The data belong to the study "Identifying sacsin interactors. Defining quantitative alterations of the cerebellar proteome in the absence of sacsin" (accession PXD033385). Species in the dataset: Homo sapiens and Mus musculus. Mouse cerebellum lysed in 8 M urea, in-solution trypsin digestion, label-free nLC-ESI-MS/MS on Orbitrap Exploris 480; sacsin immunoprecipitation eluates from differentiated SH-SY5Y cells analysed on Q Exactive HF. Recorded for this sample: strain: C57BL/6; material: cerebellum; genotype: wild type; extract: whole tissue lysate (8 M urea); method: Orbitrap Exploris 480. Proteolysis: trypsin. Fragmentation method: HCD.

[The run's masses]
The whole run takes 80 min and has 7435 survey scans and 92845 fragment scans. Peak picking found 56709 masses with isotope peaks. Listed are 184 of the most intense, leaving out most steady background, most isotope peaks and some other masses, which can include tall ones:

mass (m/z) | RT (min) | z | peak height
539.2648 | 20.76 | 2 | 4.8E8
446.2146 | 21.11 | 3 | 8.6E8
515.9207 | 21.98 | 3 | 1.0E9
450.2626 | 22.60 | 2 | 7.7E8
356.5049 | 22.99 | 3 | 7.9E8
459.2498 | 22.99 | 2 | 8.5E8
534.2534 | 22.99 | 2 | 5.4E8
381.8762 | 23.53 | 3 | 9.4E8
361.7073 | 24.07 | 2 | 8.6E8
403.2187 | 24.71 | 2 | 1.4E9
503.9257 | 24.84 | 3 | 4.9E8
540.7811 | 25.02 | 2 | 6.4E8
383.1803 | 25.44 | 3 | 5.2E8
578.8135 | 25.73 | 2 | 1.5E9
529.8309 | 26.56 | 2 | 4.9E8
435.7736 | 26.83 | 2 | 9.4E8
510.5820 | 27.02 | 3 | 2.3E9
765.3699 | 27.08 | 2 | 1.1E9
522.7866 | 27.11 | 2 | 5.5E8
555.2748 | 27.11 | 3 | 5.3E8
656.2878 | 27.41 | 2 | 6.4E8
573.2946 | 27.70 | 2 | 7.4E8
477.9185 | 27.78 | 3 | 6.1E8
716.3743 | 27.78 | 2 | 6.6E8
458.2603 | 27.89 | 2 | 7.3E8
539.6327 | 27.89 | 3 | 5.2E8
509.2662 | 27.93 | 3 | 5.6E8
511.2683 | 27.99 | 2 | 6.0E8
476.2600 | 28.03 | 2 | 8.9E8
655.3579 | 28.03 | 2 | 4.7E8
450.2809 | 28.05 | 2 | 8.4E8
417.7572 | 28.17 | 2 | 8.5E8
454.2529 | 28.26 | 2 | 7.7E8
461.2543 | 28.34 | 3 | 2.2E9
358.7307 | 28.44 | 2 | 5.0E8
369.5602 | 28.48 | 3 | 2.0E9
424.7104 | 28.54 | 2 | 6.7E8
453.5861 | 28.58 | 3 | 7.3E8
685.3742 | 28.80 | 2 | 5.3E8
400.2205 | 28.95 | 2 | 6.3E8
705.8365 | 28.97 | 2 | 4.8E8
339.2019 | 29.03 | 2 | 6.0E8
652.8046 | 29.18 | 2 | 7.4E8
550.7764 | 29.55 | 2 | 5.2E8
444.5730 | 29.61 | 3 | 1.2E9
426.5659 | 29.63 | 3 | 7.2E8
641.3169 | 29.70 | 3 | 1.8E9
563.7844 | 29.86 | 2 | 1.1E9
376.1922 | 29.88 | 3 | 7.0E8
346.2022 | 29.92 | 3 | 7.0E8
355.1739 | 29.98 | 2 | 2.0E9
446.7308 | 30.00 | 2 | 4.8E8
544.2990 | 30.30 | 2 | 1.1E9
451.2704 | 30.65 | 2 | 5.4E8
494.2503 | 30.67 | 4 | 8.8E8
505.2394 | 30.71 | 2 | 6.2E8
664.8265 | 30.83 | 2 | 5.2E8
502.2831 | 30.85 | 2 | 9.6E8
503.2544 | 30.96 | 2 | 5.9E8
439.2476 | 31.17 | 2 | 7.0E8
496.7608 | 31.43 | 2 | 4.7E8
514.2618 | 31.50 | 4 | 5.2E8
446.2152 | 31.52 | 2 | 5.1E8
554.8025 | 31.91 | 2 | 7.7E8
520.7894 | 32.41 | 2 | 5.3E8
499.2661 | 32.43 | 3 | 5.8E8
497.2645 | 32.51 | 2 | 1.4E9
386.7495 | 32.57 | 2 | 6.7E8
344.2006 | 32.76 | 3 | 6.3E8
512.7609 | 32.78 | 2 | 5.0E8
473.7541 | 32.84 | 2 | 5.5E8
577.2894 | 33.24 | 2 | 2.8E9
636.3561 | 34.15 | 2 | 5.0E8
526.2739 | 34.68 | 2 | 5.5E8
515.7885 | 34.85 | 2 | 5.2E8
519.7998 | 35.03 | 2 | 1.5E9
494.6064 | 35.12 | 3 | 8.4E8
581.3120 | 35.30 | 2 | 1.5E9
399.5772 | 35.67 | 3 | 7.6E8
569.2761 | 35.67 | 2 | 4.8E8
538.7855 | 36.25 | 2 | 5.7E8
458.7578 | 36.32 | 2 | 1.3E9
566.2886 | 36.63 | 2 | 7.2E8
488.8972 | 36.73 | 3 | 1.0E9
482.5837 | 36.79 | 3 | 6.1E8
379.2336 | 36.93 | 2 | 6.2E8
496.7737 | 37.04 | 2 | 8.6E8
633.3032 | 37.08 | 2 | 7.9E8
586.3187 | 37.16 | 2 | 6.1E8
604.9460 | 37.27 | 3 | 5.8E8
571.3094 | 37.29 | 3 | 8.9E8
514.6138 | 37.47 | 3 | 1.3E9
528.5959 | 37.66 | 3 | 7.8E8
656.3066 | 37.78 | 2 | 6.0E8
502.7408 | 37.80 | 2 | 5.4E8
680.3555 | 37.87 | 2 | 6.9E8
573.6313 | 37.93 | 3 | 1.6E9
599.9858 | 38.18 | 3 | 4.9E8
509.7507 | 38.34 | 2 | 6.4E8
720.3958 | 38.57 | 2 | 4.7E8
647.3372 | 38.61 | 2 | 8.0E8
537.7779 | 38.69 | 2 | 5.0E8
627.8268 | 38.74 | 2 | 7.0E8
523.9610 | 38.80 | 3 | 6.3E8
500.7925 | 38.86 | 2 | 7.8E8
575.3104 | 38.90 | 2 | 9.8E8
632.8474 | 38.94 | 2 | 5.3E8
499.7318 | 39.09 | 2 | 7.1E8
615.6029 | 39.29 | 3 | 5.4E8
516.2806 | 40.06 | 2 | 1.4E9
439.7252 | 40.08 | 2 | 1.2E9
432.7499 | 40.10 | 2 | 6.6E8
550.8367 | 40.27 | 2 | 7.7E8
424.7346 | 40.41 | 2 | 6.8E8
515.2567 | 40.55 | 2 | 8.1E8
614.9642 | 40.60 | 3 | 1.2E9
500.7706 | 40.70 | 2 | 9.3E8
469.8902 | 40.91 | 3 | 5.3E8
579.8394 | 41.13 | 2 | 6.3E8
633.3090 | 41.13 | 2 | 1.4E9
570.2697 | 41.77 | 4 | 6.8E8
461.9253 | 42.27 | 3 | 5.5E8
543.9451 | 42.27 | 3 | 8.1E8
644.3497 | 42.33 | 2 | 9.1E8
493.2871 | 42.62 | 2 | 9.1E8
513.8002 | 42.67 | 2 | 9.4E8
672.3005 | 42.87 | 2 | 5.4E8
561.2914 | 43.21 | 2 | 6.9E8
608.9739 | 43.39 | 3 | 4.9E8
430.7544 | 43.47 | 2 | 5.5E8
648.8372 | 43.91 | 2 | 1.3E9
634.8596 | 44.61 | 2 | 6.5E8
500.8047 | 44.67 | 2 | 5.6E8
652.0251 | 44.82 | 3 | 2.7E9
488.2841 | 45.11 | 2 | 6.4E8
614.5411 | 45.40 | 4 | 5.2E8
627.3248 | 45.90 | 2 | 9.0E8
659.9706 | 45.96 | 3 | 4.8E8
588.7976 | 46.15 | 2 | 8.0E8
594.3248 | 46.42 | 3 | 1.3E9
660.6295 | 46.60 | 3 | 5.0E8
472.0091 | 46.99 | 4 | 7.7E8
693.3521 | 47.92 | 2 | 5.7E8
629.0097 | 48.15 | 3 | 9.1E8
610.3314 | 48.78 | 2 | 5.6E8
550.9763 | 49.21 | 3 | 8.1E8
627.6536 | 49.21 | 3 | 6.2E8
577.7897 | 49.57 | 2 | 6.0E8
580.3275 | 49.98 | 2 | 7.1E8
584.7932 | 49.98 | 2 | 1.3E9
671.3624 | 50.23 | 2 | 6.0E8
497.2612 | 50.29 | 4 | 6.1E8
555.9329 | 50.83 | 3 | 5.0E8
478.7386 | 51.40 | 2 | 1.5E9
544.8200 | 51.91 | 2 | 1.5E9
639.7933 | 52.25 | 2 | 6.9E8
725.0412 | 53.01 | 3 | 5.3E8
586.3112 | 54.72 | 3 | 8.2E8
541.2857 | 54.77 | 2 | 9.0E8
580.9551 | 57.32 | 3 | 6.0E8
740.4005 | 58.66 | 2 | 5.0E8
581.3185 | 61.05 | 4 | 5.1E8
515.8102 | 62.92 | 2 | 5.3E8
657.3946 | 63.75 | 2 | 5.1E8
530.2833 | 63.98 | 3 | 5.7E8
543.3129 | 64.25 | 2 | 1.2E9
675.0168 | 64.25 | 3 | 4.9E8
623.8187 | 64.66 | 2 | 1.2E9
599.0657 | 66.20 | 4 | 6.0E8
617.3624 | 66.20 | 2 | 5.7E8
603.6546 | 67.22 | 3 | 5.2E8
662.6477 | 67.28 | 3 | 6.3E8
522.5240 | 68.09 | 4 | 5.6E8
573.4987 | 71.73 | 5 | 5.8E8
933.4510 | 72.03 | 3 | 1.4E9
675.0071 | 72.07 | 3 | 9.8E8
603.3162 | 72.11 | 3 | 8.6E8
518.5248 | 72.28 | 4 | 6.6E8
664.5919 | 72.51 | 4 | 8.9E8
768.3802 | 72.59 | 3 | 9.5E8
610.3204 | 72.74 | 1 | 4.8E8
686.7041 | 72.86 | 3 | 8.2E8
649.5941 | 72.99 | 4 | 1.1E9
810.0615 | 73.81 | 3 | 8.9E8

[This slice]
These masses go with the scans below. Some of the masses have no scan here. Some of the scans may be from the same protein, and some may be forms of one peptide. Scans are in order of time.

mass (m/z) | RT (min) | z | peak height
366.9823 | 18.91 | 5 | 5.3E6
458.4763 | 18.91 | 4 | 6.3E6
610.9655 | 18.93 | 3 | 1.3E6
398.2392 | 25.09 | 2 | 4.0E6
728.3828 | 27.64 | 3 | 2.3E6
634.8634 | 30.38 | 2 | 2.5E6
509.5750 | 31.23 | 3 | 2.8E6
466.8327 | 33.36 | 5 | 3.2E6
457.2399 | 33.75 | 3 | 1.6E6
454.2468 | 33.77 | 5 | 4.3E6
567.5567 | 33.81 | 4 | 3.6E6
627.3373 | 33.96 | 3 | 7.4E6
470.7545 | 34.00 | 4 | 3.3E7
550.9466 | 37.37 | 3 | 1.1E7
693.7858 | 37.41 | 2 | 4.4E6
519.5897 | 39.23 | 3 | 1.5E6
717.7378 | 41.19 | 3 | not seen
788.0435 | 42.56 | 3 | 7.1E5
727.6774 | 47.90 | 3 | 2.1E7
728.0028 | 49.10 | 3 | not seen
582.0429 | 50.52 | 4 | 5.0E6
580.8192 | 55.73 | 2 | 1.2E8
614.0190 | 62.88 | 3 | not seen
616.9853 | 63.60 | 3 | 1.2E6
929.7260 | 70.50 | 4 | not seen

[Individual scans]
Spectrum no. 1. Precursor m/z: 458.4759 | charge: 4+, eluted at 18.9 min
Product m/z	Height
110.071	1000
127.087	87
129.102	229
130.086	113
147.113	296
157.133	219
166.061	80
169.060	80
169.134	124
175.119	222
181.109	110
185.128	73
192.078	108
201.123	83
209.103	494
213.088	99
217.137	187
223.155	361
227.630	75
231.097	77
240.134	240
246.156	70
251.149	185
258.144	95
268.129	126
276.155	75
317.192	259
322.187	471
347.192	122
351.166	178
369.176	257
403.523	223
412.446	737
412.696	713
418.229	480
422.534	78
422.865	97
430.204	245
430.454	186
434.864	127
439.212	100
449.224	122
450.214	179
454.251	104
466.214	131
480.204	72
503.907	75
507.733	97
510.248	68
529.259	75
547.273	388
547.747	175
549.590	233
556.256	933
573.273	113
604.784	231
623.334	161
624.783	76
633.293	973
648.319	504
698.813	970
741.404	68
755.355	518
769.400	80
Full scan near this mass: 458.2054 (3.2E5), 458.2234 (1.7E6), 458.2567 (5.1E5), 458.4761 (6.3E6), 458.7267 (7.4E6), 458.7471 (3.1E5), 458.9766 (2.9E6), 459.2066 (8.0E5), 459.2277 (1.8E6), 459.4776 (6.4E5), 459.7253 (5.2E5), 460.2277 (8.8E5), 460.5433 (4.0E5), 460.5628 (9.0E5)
Possible peptides:
1) IAHIMGPPDRC[+57.0215]EHAAR - firm
Fragment matches: immonium H at 110.071, a2 at 157.133, y1 at 175.119, int(AH-CO) at 181.109, b2 at 185.128, int(AH) at 209.103, int(PD) at 213.088, int(HI-CO) at 223.155, y4 2+ at 227.630, y2 at 246.156, int(HI) at 251.149, y3 at 317.192, b3 at 322.187, y10 3+ at 403.523, y14 4+ at 412.446, y14 4+ isotope at 412.696, y11 3+ at 422.534, y11 3+ isotope at 422.865, y15 4+ at 430.204, y15 4+ isotope at 430.454, int(HIMG) at 439.212, y7 2+ at 450.214, y4 at 454.251, y12 3+ at 466.214, y13 3+ at 503.907, y8 2+ at 507.733, y9-NH3 2+ at 547.747, y14 3+ at 549.590, y9 2+ at 556.256, y15 3+ at 573.273, y10 2+ at 604.784, b6 at 623.334, y11-NH3 2+ at 624.783, y11 2+ at 633.293, y12 2+ at 698.813, y13 2+ at 755.355

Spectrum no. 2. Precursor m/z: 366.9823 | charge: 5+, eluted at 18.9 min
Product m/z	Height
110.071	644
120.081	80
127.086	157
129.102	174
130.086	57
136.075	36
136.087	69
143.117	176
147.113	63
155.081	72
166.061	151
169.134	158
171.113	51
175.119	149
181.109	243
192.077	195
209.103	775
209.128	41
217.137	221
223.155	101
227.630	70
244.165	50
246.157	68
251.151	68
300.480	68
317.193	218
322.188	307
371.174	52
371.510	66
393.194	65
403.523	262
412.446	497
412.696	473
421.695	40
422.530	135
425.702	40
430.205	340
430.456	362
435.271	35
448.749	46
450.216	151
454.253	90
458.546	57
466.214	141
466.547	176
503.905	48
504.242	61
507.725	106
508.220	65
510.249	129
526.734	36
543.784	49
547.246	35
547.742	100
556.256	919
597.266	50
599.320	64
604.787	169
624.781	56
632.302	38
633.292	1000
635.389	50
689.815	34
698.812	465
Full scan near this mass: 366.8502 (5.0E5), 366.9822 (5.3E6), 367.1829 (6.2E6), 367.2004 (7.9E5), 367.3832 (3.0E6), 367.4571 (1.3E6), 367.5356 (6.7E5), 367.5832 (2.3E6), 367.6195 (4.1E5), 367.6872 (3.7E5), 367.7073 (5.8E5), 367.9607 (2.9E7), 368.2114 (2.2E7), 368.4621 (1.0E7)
The same neutral mass as scan 1, in a different charge state and at about the same time. Recurring here: that scan's y9 2+, y10 2+, y10 3+, y11 2+, y11 3+, y12 2+, y12 3+ and y13 3+.
Possible peptides:
1) IAHIMGPPDRC[+57.0215]EHAAR - firm
Fragment matches: immonium H at 110.071, int(GP-CO) at 127.086, int(GP) at 155.081, y1 at 175.119, int(AH-CO) at 181.109, int(AH) at 209.103, int(HI-CO) at 223.155, y4 2+ at 227.630, y2 at 246.157, int(HI) at 251.151, y7 3+ at 300.480, y3 at 317.193, b3 at 322.188, y9 3+ at 371.174, y9 3+ isotope at 371.510, y10 3+ at 403.523, y11 3+ at 422.530, b4 at 435.271, y7 2+ at 450.216, y4 at 454.253, y12 3+ at 466.214, y12 3+ isotope at 466.547, y13 3+ at 503.905, y13 3+ isotope at 504.242, y8 2+ at 507.725, y9-H2O 2+ at 547.246, y9-NH3 2+ at 547.742, y9 2+ at 556.256, y10 2+ at 604.787, y11-NH3 2+ at 624.781, y11 2+ at 633.292, y12-H2O 2+ at 689.815, y12 2+ at 698.812

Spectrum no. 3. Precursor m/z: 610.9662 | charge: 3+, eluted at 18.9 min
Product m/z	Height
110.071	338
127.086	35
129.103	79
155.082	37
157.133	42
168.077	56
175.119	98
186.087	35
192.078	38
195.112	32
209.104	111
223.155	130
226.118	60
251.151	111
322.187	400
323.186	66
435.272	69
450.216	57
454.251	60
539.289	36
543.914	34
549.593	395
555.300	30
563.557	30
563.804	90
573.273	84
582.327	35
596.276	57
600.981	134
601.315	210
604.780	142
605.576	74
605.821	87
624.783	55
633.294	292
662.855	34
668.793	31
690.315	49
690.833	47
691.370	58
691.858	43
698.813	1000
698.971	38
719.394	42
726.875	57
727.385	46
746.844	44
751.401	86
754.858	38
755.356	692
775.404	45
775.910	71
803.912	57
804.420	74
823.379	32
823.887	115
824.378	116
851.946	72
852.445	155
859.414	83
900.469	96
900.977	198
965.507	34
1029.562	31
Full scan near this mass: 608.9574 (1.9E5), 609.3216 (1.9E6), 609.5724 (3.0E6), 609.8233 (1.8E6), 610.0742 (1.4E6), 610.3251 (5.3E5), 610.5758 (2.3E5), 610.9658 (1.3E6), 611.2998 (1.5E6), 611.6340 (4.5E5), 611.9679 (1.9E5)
Same neutral mass as scan 2, in a different charge state and at about the same time. Recurring here: scan 2's b3, b4, y1, y4, y7 2+, y10 2+, y11 2+ and y12 2+.
Possible peptides:
1) IAHIMGPPDRC[+57.0215]EHAAR - firm
Fragment matches: immonium H at 110.071, int(GP-CO) at 127.086, int(GP) at 155.082, a2 at 157.133, y1 at 175.119, int(PP) at 195.112, int(AH) at 209.104, int(HI-CO) at 223.155, int(HI) at 251.151, b3 at 322.187, b4 at 435.272, y7 2+ at 450.216, y4 at 454.251, y14 3+ at 549.593, y15 3+ at 573.273, y10 2+ at 604.780, y11-NH3 2+ at 624.783, y11 2+ at 633.294, y12 2+ at 698.813, y13-NH3 2+ at 746.844, y13 2+ at 755.356, y14 2+ at 823.887

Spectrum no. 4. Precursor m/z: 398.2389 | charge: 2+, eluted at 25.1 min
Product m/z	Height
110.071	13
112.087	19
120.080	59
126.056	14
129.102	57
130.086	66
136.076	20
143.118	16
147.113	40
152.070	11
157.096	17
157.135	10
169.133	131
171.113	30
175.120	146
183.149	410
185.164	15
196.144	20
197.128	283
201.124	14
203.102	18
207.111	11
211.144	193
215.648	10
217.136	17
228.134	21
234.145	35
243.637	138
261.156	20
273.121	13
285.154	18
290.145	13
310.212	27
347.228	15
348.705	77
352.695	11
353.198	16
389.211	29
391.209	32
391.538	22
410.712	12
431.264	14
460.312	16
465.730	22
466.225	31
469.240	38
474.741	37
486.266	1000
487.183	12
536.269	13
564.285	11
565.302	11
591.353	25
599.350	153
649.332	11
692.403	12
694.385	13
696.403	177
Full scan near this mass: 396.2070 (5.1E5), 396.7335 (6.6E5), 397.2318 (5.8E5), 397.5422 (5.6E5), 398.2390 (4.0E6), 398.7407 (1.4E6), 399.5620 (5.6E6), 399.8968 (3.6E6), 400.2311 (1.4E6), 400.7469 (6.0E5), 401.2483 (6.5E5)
Possible peptides:
1) VPIPVDR - firm
Fragment matches: immonium R-NH3 at 112.087, a2 at 169.133, y1 at 175.120, int(PI-CO) at 183.149, b2 at 197.128, int(PI) at 211.144, y4 2+ at 243.637, y2-NH3 at 273.121, y2 at 290.145, b3 at 310.212, y6 2+ at 348.705, y3 at 389.211, y4-NH3 at 469.240, y4 at 486.266, y5 at 599.350, y6 at 696.403
Likely also present: TTMLLSK, charge 2, m/z 397.23; its peaks: y1 at 147.113, b2 at 203.102, y2 at 234.145, y3 at 347.228, y4 at 460.312, y5 at 591.353, y6 at 692.403

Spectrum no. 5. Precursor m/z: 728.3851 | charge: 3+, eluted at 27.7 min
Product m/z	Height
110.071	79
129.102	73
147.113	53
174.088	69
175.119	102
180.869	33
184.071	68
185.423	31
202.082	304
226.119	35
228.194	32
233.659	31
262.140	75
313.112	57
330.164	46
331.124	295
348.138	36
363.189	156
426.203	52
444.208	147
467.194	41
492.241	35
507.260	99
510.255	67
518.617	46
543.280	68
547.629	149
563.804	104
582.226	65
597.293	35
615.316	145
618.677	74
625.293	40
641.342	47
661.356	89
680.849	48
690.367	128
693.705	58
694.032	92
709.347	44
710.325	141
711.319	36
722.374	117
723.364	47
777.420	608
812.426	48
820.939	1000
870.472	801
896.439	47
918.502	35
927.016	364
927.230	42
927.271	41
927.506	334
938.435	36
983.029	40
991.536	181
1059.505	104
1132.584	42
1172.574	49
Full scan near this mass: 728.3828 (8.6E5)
Possible peptides:
1) NSELVSPVKPERLSSGQAER - good
Fragment matches: a2 at 174.088, y1 at 175.119, b2-H2O at 184.071, b2 at 202.082, b3-H2O at 313.112, int(SEL) at 330.164, b3 at 331.124, b4-H2O at 426.203, b4 at 444.208, b5 at 543.280, y11 2+ at 615.316, y18 3+ at 661.356, y19 3+ at 690.367, b7-H2O at 709.347, p-H2O 3+ at 722.374, y14 2+ at 777.420, y15 2+ at 820.939, y16 2+ at 870.472, y17-NH3 2+ at 918.502, y17 2+ at 927.016, y18-NH3 2+ at 983.029, y18 2+ at 991.536, y10 at 1132.584

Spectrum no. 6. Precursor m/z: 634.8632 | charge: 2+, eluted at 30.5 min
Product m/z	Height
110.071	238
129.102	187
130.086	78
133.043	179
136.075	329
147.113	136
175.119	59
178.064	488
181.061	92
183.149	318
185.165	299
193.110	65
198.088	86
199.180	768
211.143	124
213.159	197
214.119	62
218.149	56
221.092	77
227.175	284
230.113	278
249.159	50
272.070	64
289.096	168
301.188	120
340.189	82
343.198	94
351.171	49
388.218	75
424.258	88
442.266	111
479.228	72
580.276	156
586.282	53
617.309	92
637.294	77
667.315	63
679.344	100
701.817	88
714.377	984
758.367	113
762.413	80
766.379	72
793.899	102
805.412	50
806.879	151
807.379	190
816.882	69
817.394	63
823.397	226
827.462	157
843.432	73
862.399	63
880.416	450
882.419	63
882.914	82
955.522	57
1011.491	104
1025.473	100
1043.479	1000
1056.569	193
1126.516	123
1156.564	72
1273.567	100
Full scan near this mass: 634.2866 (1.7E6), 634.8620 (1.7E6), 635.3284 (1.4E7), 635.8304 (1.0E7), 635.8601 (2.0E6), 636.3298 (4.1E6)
Possible peptides:
1) VITQIPGATSPGK - firm
Fragment matches: y1-H2O at 129.102, y1-NH3 at 130.086, y1 at 147.113, a2 at 185.165, b2 at 213.159, int(GAT) at 230.113, y3 at 301.188, int(ITQ) at 343.198, y4 at 388.218, b4-H2O at 424.258, b4 at 442.266, y8 at 714.377, y9 at 827.462, y10 at 955.522, y11 at 1056.569

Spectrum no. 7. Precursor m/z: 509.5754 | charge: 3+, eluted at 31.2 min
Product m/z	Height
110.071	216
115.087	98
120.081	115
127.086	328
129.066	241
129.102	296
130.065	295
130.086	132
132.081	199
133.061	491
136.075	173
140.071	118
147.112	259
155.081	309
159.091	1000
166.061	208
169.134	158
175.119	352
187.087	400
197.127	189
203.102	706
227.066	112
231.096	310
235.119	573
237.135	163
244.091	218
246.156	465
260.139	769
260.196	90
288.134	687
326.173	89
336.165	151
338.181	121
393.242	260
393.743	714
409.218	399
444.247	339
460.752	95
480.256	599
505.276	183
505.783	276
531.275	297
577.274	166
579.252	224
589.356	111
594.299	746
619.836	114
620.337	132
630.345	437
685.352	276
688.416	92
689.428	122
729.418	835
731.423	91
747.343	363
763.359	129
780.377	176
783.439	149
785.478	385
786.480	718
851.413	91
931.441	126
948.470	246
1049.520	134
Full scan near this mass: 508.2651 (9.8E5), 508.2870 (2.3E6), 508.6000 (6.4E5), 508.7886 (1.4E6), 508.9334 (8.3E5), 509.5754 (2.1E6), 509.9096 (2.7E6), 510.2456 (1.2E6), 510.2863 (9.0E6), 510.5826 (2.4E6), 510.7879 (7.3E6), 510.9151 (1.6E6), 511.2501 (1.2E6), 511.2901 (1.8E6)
Possible peptides:
1) DQPHTPAWNAAYR - firm
Fragment matches: immonium H at 110.071, immonium Y at 136.075, immonium W at 159.091, y1 at 175.119, b2-NH3 at 227.066, b4-NH3 2+ at 231.096, b2 at 244.091, int(PHT) at 336.165, y2 at 338.181, y3 at 409.218, y4 at 480.256, y5-NH3 at 577.274, b5 at 579.252, y5 at 594.299, b7 at 747.343, y6-NH3 at 763.359, y6 at 780.377, y7 at 851.413, y8-NH3 at 931.441, y8 at 948.470, y9 at 1049.520

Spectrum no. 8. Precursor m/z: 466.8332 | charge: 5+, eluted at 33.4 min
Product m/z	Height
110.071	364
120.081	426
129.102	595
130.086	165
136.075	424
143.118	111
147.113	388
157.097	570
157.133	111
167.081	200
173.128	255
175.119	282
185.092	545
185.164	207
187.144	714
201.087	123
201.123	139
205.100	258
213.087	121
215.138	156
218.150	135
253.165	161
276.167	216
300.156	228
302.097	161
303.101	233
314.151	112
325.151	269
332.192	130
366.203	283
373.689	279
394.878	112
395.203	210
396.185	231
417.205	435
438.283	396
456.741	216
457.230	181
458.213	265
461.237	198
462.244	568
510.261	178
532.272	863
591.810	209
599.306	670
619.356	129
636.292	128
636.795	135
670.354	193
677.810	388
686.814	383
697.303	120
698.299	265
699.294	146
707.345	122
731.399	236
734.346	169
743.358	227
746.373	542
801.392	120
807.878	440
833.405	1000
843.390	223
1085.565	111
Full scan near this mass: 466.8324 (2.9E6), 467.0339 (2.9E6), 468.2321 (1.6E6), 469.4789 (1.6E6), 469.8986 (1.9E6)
Possible peptides:
1) IVDRPGDHDHETLEAIAENAK - firm
Fragment matches: immonium H at 110.071, y1-H2O at 129.102, y1-NH3 at 130.086, y1 at 147.113, a2 at 185.164, y2-NH3 at 201.123, y2 at 218.150, y3 at 332.192, b12 3+ at 458.213, y4 at 461.237, y5 at 532.272, b11 2+ at 636.292, b11 2+ isotope at 636.795, b12-H2O 2+ at 677.810, b12 2+ at 686.814, b13-H2O 2+ at 734.346, b13 2+ at 743.358, b14 2+ at 807.878, b15 2+ at 843.390

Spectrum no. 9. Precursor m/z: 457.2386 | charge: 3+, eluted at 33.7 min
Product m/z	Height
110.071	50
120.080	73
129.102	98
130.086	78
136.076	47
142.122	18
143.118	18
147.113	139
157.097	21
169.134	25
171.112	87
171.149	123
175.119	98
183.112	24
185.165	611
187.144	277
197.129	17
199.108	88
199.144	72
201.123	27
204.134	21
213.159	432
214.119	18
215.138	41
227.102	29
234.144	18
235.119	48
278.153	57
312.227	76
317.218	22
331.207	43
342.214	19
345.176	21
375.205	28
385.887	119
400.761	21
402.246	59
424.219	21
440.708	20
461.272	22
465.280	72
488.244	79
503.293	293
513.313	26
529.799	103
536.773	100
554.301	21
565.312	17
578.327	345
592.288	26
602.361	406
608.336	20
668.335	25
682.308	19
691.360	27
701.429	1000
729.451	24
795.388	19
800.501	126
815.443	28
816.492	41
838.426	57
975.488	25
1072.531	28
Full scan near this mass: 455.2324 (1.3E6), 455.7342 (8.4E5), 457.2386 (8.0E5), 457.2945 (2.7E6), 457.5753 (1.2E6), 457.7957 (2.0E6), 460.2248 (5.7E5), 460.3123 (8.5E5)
Possible peptides:
1) VPTPHFHYIMK - good
Fragment matches: immonium H at 110.071, immonium F at 120.080, y1-H2O at 129.102, y1-NH3 at 130.086, immonium Y at 136.076, y1 at 147.113, a2 at 169.134, b2 at 197.129, y2 at 278.153, y10 3+ at 424.219, y7 2+ at 488.244, y8 2+ at 536.773, y4 at 554.301, y5 at 691.360, y6 at 838.426, y7 at 975.488, y8 at 1072.531

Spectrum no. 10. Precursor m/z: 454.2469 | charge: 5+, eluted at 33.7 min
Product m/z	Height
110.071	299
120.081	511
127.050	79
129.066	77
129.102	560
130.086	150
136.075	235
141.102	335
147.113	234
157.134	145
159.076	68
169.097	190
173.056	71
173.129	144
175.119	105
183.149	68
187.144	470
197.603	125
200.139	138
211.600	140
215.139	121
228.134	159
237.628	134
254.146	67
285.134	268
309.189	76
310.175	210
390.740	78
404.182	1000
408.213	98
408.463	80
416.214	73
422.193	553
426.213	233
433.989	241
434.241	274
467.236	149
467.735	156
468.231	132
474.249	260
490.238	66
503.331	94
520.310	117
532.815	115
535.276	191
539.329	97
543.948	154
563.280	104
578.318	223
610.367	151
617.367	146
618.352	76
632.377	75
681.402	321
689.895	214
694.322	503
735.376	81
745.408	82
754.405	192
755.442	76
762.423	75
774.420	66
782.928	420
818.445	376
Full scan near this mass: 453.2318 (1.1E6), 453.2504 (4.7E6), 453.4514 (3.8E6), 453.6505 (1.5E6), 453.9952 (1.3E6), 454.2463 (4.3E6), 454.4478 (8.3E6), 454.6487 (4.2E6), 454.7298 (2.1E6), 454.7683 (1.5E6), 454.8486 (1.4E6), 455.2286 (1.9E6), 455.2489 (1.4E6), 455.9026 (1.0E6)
Possible peptides:
1) HFHIPAGESNIYRKPPIYK - firm
Fragment matches: immonium H at 110.071, immonium F at 120.081, int(AG) at 129.066, y1-H2O at 129.102, y1-NH3 at 130.086, immonium Y at 136.075, int(PA-CO) at 141.102, y1 at 147.113, int(PA) at 169.097, int(NI-CO) at 200.139, b3 2+ at 211.600, int(NI) at 228.134, b2 at 285.134, y5 2+ at 309.189, y2 at 310.175, b3-H2O at 404.182, b3 at 422.193, y4 at 520.310, y8 2+ at 532.815, b4 at 535.276, y15 3+ at 578.318, y5 at 617.367, y11 2+ at 689.895, y12-H2O 2+ at 745.408, y13-NH3 2+ at 774.420, y13 2+ at 782.928, y14 2+ at 818.445

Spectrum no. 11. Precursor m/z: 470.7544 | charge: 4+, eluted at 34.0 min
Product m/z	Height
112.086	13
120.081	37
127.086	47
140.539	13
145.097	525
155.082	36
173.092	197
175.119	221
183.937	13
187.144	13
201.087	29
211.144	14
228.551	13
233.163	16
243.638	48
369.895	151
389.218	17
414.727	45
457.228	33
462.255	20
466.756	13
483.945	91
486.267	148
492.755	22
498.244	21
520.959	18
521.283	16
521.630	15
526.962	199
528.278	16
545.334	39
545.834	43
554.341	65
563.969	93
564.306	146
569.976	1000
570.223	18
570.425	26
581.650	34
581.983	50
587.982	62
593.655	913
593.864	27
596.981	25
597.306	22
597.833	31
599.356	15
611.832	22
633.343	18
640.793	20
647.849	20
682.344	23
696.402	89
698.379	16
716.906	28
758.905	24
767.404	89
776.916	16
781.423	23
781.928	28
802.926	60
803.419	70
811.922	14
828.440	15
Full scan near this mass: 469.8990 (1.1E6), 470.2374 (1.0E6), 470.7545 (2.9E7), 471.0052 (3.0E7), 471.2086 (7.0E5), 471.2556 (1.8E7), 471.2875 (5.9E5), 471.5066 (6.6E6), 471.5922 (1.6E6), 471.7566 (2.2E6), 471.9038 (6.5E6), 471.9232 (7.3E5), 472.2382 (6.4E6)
Against scan 4, this peptide measures about 1084.53 Da heavier. Shared peaks include that scan's y1, y3, y4, y4 2+, y5 and y6.
Possible peptides:
1) TAEENLDRRVPIPVDR - firm
Fragment matches: immonium R-NH3 at 112.086, a2 at 145.097, b2-H2O at 155.082, b2 at 173.092, y1 at 175.119, int(AE) at 201.087, int(PI) at 211.144, y4 2+ at 243.638, y9 3+ at 369.895, y3 at 389.218, y12 3+ at 483.945, y4 at 486.267, y13 3+ at 526.962, y9-H2O 2+ at 545.334, y9-H2O 2+ isotope at 545.834, y9 2+ at 554.341, y14 3+ at 569.976, y15 3+ at 593.655, y5 at 599.356, y6 at 696.402, y12-NH3 2+ at 716.906, y13-NH3 2+ at 781.423, y13-NH3 2+ isotope at 781.928

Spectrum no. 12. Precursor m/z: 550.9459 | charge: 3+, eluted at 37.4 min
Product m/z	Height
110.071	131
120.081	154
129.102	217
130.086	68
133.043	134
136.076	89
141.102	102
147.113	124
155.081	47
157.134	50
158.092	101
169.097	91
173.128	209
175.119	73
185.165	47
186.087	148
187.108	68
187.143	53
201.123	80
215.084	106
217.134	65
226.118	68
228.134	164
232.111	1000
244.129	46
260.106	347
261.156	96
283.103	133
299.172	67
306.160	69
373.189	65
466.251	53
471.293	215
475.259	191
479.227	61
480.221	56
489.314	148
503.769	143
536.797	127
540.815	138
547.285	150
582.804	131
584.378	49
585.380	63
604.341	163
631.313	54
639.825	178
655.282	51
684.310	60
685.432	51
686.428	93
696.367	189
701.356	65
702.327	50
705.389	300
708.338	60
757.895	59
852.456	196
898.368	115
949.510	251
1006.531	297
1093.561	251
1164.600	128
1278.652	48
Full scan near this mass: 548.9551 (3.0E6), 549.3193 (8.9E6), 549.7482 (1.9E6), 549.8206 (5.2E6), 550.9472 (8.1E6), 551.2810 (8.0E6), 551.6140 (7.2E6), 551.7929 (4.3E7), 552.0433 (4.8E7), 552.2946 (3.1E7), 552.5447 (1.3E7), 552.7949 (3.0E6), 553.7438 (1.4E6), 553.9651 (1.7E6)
Possible peptides:
1) C[+57.0215]VINASGPFTDSVRK - firm
Fragment matches: immonium F at 120.081, y1-H2O at 129.102, y1-NH3 at 130.086, a1 at 133.043, y1 at 147.113, int(GP) at 155.081, int(NA-CO) at 158.092, int(SV-H2O) at 169.097, int(NA) at 186.087, int(SV) at 187.108, int(IN) at 228.134, a2 at 232.111, b2 at 260.106, int(INA) at 299.172, b3 at 373.189, y8-H2O 2+ at 466.251, y8 2+ at 475.259, y4 at 489.314, y9 2+ at 503.769, y10 2+ at 547.285, y11 2+ at 582.804, y5 at 604.341, y12-NH3 2+ at 631.313, y12 2+ at 639.825, b7-H2O at 684.310, y13 2+ at 696.367, b7 at 702.327, y6 at 705.389, y7 at 852.456, y8 at 949.510, y9 at 1006.531, y10 at 1093.561, y11 at 1164.600, y12 at 1278.652

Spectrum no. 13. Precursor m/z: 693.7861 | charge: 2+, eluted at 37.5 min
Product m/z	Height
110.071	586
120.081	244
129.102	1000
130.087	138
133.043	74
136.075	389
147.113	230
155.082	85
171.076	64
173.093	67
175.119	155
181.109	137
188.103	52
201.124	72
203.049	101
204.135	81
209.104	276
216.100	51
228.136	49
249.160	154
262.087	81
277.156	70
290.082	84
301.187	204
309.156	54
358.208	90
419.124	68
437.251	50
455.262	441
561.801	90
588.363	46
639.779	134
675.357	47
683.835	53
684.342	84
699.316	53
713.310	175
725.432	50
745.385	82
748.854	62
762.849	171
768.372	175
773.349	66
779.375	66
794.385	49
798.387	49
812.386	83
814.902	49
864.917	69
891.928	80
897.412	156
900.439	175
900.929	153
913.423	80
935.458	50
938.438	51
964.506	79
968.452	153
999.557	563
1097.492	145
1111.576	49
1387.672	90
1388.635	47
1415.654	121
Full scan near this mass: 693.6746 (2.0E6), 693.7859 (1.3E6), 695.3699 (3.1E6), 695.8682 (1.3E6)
Possible peptides:
1) C[+57.0215]EEAEGMEYLR - firm
Fragment matches: a1 at 133.043, immonium Y at 136.075, y1 at 175.119, a2 at 262.087, b2 at 290.082, b3 at 419.124, y6 at 768.372, y7 at 897.412, y8 at 968.452, y9 at 1097.492

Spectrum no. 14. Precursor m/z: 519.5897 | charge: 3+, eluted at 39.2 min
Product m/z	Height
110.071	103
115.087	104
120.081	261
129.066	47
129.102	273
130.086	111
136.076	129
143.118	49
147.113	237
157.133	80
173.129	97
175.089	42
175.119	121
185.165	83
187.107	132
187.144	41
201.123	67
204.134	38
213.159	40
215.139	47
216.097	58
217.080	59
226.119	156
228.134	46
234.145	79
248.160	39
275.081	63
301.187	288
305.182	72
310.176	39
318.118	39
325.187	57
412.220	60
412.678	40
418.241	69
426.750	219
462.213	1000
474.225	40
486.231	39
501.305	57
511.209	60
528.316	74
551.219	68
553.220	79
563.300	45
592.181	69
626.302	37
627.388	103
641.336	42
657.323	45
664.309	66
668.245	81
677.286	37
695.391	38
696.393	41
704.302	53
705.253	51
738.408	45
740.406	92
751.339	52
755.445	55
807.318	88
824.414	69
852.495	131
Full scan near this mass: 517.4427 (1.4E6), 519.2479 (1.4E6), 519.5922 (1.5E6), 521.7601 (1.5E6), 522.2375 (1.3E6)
Possible peptides:
1) MADC[+57.0215]GGLPQVVQPGK - firm
Fragment matches: y1-H2O at 129.102, y1-NH3 at 130.086, y1 at 147.113, a2 at 175.089, y2-NH3 at 187.107, y2 at 204.134, int(GGL) at 228.134, int(C[+57.0215]GG) at 275.081, y3 at 301.187, int(PQV) at 325.187, y4-NH3 at 412.220, y8-NH3 2+ at 418.241, y8 2+ at 426.750, y5 at 528.316, b6 at 592.181, y6 at 627.388, y7-NH3 at 738.408, y7 at 755.445, y8 at 852.495

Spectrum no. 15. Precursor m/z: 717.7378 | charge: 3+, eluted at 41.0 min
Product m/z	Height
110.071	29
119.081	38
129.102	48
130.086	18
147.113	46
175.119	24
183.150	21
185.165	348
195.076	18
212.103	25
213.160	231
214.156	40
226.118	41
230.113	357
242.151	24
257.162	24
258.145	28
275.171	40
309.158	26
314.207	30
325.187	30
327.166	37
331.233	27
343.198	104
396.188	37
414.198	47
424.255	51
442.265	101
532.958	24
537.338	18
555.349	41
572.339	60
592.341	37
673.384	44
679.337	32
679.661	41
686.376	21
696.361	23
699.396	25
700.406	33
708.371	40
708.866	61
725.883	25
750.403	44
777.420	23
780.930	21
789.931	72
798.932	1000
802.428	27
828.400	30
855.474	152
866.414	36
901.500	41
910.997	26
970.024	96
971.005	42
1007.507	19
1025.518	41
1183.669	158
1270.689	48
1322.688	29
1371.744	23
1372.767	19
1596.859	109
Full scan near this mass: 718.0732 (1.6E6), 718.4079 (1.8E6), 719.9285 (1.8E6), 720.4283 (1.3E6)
Relative to scan 6, the neutral mass is about 882.48 Da heavier. Shared peaks include scan 6's b2, b4 and y1. Shifted by that mass: that scan's y3 to 1183.669 (y11 here), y4 to 1270.689 (y12 here), y8 to 1596.859 (y16 here).
Possible peptides:
1) VITQIPGATSPGKVETPSLQK - firm
Fragment matches: y1-H2O at 129.102, y1-NH3 at 130.086, y1 at 147.113, a2 at 185.165, int(TQ-H2O) at 212.103, b2 at 213.160, int(QI-CO) at 214.156, int(PGA) at 226.118, int(TQ) at 230.113, int(QI) at 242.151, y2-H2O at 257.162, y2-NH3 at 258.145, y2 at 275.171, b3 at 314.207, int(ITQ-H2O) at 325.187, int(PGAT) at 327.166, int(ITQ) at 343.198, int(PGATS) at 414.198, b4-H2O at 424.255, b4 at 442.265, b5-H2O at 537.338, b5 at 555.349, y5 at 572.339, y11 2+ at 592.341, y6 at 673.384, y13 2+ at 686.376, y15 2+ at 750.403, y16-H2O 2+ at 789.931, y16 2+ at 798.932, y7 at 802.428, y17 2+ at 855.474, y8 at 901.500, y18-NH3 2+ at 910.997, y19 2+ at 970.024, y11 at 1183.669, y12 at 1270.689, y13 at 1371.744, y16 at 1596.859

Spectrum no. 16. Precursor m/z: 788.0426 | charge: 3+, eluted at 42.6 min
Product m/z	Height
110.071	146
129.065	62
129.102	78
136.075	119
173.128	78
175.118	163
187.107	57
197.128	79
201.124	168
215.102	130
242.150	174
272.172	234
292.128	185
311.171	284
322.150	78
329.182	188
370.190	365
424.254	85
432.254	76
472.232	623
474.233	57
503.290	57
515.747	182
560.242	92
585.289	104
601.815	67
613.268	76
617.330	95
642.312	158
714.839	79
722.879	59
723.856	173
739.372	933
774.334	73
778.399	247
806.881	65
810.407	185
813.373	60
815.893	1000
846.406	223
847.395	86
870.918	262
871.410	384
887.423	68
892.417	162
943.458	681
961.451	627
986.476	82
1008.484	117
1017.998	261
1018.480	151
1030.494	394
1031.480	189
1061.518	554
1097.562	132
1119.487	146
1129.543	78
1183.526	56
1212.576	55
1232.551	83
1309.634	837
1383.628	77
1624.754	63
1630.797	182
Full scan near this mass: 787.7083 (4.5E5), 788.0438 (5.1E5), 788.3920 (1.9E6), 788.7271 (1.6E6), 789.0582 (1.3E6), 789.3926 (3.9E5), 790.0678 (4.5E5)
Possible peptides:
1) VDMPC[+57.0215]SSKVDIVSPGGDNAGSLR with an M+1 precursor - firm
Fragment matches: y1 at 175.118, a2 at 187.107, b2 at 215.102, int(AGSL) at 329.182, y4 at 432.254, y10 2+ at 472.232, y5 at 503.290, y11 2+ at 515.747, b10 2+ at 560.242, y6 at 617.330, b16-NH3 2+ at 806.881, y9 at 846.406, y10 at 943.458, y20 2+ at 1008.484, y11 at 1030.494, b10 at 1119.487, y12 at 1129.543, b11 at 1232.551

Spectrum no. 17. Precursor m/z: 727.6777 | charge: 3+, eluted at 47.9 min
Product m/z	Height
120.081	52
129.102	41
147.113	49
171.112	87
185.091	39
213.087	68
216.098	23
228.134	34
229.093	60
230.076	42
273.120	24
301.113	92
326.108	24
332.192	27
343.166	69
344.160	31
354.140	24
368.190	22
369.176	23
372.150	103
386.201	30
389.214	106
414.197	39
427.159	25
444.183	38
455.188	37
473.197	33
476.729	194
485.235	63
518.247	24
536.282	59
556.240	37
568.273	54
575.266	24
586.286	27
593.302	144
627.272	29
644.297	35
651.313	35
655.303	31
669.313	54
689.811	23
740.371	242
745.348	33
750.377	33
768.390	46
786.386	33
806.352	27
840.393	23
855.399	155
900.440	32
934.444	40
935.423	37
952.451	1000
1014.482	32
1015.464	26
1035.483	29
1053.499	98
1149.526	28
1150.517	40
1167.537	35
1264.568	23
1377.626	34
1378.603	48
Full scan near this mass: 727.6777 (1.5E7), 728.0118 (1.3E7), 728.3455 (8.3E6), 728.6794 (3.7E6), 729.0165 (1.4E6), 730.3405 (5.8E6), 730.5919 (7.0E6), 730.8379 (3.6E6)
Possible peptides:
1) IGGDAATTVNNNTPDFGFGGQK - firm
Fragment matches: immonium F at 120.081, y1-H2O at 129.102, y1 at 147.113, b2 at 171.112, int(PD-CO) at 185.091, int(PD) at 213.087, int(NT) at 216.098, b3 at 228.134, int(NN) at 229.093, int(GGD) at 230.076, int(GGDA) at 301.113, y3 at 332.192, a5 at 386.201, y4 at 389.214, b5 at 414.197, int(NNNT) at 444.183, y9 2+ at 476.729, b6 at 485.235, y10-H2O 2+ at 518.247, y5 at 536.282, b7-H2O at 568.273, y11-H2O 2+ at 575.266, b7 at 586.286, y6 at 593.302, b8-H2O at 669.313, y7 at 740.371, b9-H2O at 768.390, y16-NH3 2+ at 840.393, y8 at 855.399, b10 at 900.440, y9-H2O at 934.444, y9-NH3 at 935.423, y9 at 952.451, b11 at 1014.482, y10-H2O at 1035.483, y10 at 1053.499, y11-H2O at 1149.526, y11-NH3 at 1150.517, y11 at 1167.537, y12-NH3 at 1264.568, y13-H2O at 1377.626, y13-NH3 at 1378.603

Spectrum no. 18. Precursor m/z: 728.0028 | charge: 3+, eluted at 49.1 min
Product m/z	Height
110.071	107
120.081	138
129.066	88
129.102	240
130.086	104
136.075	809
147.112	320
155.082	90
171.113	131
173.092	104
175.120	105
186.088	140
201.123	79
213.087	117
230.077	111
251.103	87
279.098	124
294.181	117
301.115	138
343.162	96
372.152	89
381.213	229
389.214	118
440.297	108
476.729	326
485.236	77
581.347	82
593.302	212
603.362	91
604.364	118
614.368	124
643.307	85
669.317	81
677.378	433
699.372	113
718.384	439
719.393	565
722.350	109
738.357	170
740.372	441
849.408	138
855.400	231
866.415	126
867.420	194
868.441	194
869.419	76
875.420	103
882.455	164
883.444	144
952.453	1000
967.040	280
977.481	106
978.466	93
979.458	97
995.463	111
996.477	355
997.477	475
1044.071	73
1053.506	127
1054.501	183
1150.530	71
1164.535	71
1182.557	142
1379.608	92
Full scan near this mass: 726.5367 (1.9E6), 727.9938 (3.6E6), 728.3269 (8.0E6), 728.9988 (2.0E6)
Possible peptides:
1) IGGDAATTVNNN[+0.9840]TPDFGFGGQK - speculative
2) IGGDAATTVN[+0.9840]NNTPDFGFGGQK - speculative
3) IGGDAATTVNN[+0.9840]NTPDFGFGGQK - speculative
The peaks do not settle the modification site.
Fragment matches for the leading candidate: immonium F at 120.081, y1-H2O at 129.102, y1-NH3 at 130.086, y1 at 147.112, b2 at 171.113, int(GGD) at 230.077, int(GGDA) at 301.115, b4 at 343.162, y4 at 389.214, y9 2+ at 476.729, b6 at 485.236, y6 at 593.302, b8-H2O at 669.317, y7 at 740.372, y8 at 855.400, y9 at 952.453, b11-H2O at 996.477, y10 at 1053.506

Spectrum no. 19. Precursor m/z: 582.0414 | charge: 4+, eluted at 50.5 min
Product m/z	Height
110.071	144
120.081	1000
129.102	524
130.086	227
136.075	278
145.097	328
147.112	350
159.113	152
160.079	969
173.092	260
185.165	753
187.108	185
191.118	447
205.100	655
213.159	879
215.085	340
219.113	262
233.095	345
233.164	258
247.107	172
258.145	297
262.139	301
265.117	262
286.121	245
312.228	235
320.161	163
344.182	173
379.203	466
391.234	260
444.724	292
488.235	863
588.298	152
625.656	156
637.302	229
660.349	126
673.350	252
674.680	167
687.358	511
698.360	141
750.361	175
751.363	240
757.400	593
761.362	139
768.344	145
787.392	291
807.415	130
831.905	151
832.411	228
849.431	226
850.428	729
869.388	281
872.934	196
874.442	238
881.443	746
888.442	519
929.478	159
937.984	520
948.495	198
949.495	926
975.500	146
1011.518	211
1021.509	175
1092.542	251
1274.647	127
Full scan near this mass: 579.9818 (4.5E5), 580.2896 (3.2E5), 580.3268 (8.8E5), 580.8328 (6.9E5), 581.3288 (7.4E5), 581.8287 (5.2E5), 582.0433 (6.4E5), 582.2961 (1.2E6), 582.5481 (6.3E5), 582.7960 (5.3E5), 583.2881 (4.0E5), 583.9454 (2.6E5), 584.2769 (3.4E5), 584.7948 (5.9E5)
Possible peptides:
1) MTAFIVERDFGGITNGKPEDK - firm
Fragment matches: immonium F at 120.081, y1-H2O at 129.102, y1-NH3 at 130.086, y1 at 147.112, a2 at 205.100, b2-H2O at 215.085, b2 at 233.095, y2 at 262.139, b3-H2O at 286.121, int(TAF) at 320.161, y8 2+ at 444.724, y4 at 488.235, y17 3+ at 625.656, y6 at 673.350, y18 3+ at 674.680, y19 3+ at 698.360, y7 at 787.392, y15 2+ at 831.905, y15 2+ isotope at 832.411, y16-NH3 2+ at 872.934, y16 2+ at 881.443, y8 at 888.442, y17-NH3 2+ at 929.478, y17 2+ at 937.984, b8 at 948.495, y18 2+ at 1011.518

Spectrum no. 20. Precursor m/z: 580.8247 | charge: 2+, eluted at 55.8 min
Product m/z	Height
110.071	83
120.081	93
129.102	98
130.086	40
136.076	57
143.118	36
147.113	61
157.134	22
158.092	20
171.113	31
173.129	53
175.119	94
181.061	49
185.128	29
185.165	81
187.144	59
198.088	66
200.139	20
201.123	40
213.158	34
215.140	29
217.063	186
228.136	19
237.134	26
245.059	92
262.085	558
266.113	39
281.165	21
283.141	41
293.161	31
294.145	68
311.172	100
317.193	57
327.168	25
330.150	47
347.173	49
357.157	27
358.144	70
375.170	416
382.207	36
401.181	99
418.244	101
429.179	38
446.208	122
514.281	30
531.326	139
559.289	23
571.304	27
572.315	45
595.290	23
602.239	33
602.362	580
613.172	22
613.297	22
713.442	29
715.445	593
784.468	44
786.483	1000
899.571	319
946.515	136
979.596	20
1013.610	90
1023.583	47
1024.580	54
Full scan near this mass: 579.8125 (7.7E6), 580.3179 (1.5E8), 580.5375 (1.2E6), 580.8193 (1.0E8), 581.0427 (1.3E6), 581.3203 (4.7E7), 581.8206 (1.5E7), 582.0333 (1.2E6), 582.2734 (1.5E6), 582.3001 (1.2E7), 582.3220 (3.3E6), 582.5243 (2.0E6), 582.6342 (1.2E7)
Possible peptides:
1) M[+15.9949]NLAIALTAAR - firm
Fragment matches: int(LA-CO) at 157.134, y1-NH3 at 158.092, y1 at 175.119, int(LA) at 185.128, int(LT-CO) at 187.144, b2-CH4SO at 198.088, int(NL-CO) at 200.139, int(LT) at 215.140, int(NL) at 228.136, b2-NH3 at 245.059, b2 at 262.085, b3-CH4SO at 311.172, y3 at 317.193, a3 at 347.173, b3-H2O at 357.157, b3-NH3 at 358.144, b3 at 375.170, b4-CH4SO at 382.207, y4 at 418.244, b4-NH3 at 429.179, b4 at 446.208, y5 at 531.326, b5 at 559.289, p-NH3 2+ at 572.315, y6 at 602.362, b6-NH3 at 613.297, y7 at 715.445, y8 at 786.483, y9 at 899.571, y10 at 1013.610

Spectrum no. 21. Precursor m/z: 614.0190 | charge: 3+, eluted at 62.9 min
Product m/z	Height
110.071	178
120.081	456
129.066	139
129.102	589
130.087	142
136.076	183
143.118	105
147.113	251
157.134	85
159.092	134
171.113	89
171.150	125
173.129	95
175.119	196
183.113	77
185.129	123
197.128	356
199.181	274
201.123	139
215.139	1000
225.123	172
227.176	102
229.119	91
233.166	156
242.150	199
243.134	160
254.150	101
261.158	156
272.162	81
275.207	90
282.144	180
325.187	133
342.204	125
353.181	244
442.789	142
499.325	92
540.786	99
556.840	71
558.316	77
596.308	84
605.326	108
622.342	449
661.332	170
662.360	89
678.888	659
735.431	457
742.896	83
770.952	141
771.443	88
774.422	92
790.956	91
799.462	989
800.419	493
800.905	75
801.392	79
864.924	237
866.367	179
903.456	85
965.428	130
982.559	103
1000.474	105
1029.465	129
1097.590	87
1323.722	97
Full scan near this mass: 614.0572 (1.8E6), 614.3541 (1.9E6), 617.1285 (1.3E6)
Possible peptides:
1) EIGALLQQLREQWKK - firm
Fragment matches: int(GA) at 129.066, y1-H2O at 129.102, y1-NH3 at 130.087, int(IG-CO) at 143.118, y1 at 147.113, int(AL-CO) at 157.134, immonium W at 159.092, int(IG) at 171.113, int(AL) at 185.129, int(LL-CO) at 199.181, a2 at 215.139, b2-H2O at 225.123, int(LL) at 227.176, int(LQ) at 242.150, b2 at 243.134, a3 at 272.162, y2 at 275.207, b3-H2O at 282.144, b4-H2O at 353.181, y8 2+ at 558.316, y9 2+ at 622.342, y10 2+ at 678.888, y11 2+ at 735.431, y12 2+ at 770.952, b13-H2O 2+ at 774.422, y13-NH3 2+ at 790.956, y13 2+ at 799.462

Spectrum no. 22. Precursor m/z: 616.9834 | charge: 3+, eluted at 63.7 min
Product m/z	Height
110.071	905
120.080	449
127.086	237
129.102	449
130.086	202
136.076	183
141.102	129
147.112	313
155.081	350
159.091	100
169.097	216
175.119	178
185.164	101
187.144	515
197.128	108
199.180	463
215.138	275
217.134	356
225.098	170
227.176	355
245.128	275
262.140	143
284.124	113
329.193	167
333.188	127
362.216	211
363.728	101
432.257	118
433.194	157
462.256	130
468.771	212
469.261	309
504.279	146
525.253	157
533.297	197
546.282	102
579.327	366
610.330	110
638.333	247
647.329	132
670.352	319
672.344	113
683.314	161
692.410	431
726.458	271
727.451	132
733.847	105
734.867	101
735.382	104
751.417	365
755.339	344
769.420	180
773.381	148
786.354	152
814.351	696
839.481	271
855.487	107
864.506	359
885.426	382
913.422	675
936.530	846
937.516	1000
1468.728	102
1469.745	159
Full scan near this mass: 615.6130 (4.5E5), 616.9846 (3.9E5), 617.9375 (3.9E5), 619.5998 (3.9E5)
Possible peptides:
1) NPREEGMVPFIFVGTR - firm
Fragment matches: immonium F at 120.080, y1 at 175.119, y3 at 333.188, y4 at 432.257, y8 2+ at 468.771, y5 at 579.327, b6 at 683.314, y6 at 692.410, a7 at 786.354, b7 at 814.351, y7 at 839.481, a8 at 885.426, b8 at 913.422, y8 at 936.530

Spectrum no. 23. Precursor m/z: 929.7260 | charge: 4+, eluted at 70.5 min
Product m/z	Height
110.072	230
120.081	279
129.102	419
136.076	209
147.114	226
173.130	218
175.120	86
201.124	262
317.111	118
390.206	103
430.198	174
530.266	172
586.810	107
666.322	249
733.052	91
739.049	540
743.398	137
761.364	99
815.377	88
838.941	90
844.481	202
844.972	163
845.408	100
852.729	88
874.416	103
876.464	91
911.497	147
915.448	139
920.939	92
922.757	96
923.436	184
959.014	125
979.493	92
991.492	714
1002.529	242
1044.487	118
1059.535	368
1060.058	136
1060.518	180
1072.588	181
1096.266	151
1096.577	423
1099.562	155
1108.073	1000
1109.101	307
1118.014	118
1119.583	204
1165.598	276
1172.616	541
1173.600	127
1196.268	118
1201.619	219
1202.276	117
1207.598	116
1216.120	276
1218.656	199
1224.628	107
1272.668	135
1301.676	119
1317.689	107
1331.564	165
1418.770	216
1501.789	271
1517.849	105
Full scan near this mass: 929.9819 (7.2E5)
Possible peptides:
1) ISGGDPTGRFAILTDPNSNDGLVTVVKPIDFETNR - firm
Fragment matches: immonium F at 120.081, a2 at 173.130, y1 at 175.120, b2 at 201.124, int(SND) at 317.111, y3 at 390.206, b5 at 430.198, b11 2+ at 530.266, b12 2+ at 586.810, y5 at 666.322, y20 3+ at 739.049, y15 2+ at 844.481, y17 2+ at 959.014, y8 at 991.492, y18 2+ at 1002.529, b11 at 1059.535, y30 3+ at 1096.266, y20-NH3 2+ at 1099.562, y20 2+ at 1108.073, y9 at 1119.583, y21 2+ at 1165.598, b12 at 1172.616, y34 3+ at 1201.619, y22-NH3 2+ at 1207.598, y22 2+ at 1216.120, y10 at 1218.656, y23 2+ at 1272.668, y12 at 1418.770, b15 at 1501.789, y13 at 1517.849

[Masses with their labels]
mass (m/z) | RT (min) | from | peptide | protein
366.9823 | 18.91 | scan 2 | IAHIMGPPDRC[+57.0215]EHAAR | Khsrp
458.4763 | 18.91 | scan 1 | IAHIMGPPDRC[+57.0215]EHAAR | Khsrp
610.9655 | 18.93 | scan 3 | IAHIMGPPDRC[+57.0215]EHAAR | Khsrp
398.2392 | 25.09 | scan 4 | VPIPVDR | Gpd2
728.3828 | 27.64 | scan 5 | NSELVSPVKPERLSSGQAER | Gprin1
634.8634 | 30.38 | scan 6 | VITQIPGATSPGK | Gprin1
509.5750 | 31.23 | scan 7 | DQPHTPAWNAAYR | Cdh2
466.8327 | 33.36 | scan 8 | IVDRPGDHDHETLEAIAENAK | Trnt1
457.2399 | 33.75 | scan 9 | VPTPHFHYIMK | Enpp5
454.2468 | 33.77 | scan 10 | HFHIPAGESNIYRKPPIYK | Ablim3
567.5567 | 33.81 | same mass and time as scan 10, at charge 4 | HFHIPAGESNIYRKPPIYK | Ablim3
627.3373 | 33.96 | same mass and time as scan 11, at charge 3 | TAEENLDRRVPIPVDR | Gpd2
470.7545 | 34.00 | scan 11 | TAEENLDRRVPIPVDR | Gpd2
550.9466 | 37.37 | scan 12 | C[+57.0215]VINASGPFTDSVRK | Gpd2
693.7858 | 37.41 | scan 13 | C[+57.0215]EEAEGMEYLR | Rap1gap2
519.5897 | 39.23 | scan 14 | MADC[+57.0215]GGLPQVVQPGK | Ndrg3
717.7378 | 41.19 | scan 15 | VITQIPGATSPGKVETPSLQK | Gprin1
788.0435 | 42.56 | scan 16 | VDMPC[+57.0215]SSKVDIVSPGGDNAGSLR with an M+1 precursor | Gprin1
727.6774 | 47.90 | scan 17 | IGGDAATTVNNNTPDFGFGGQK | Khsrp
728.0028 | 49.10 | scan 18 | IGGDAATTVNNN[+0.9840]TPDFGFGGQK (site uncertain) | Khsrp
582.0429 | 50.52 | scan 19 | MTAFIVERDFGGITNGKPEDK | Acad9
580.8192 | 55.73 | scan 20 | M[+15.9949]NLAIALTAAR | Gpd2
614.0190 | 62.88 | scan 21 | EIGALLQQLREQWKK | Trnt1
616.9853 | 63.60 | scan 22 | NPREEGMVPFIFVGTR | Fxr2
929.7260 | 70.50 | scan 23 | ISGGDPTGRFAILTDPNSNDGLVTVVKPIDFETNR | Cdh2

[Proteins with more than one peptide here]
- Scans 1, 2, 3, 17 and 18: 2 peptides of Far upstream element-binding protein 2 (Khsrp, Q3U0V1). These scans cover residues 89-110 and 370-385 of its 748 residues.
- Scans 4, 11, 12 and 20: 4 peptides of Glycerol-3-phosphate dehydrogenase, mitochondrial (Gpd2, Q64521). These scans cover residues 228-238, 285-299 and 707-722 of its 727 residues.
- Scans 5, 6, 15 and 16: 4 peptides of G protein-regulated inducer of neurite outgrowth 1 (Gprin1, Q3UNH4). These scans cover residues 170-192, 364-383 and 567-587 of its 932 residues.
- Scans 7 and 23: 2 peptides of Cadherin-2 (Cdh2, P15116). These scans cover residues 409-456 of its 906 residues.
- Scans 8 and 21: 2 peptides of CCA tRNA nucleotidyltransferase 1, mitochondrial (Trnt1, Q8K1J6). These scans cover residues 208-228 and 403-417 of its 434 residues.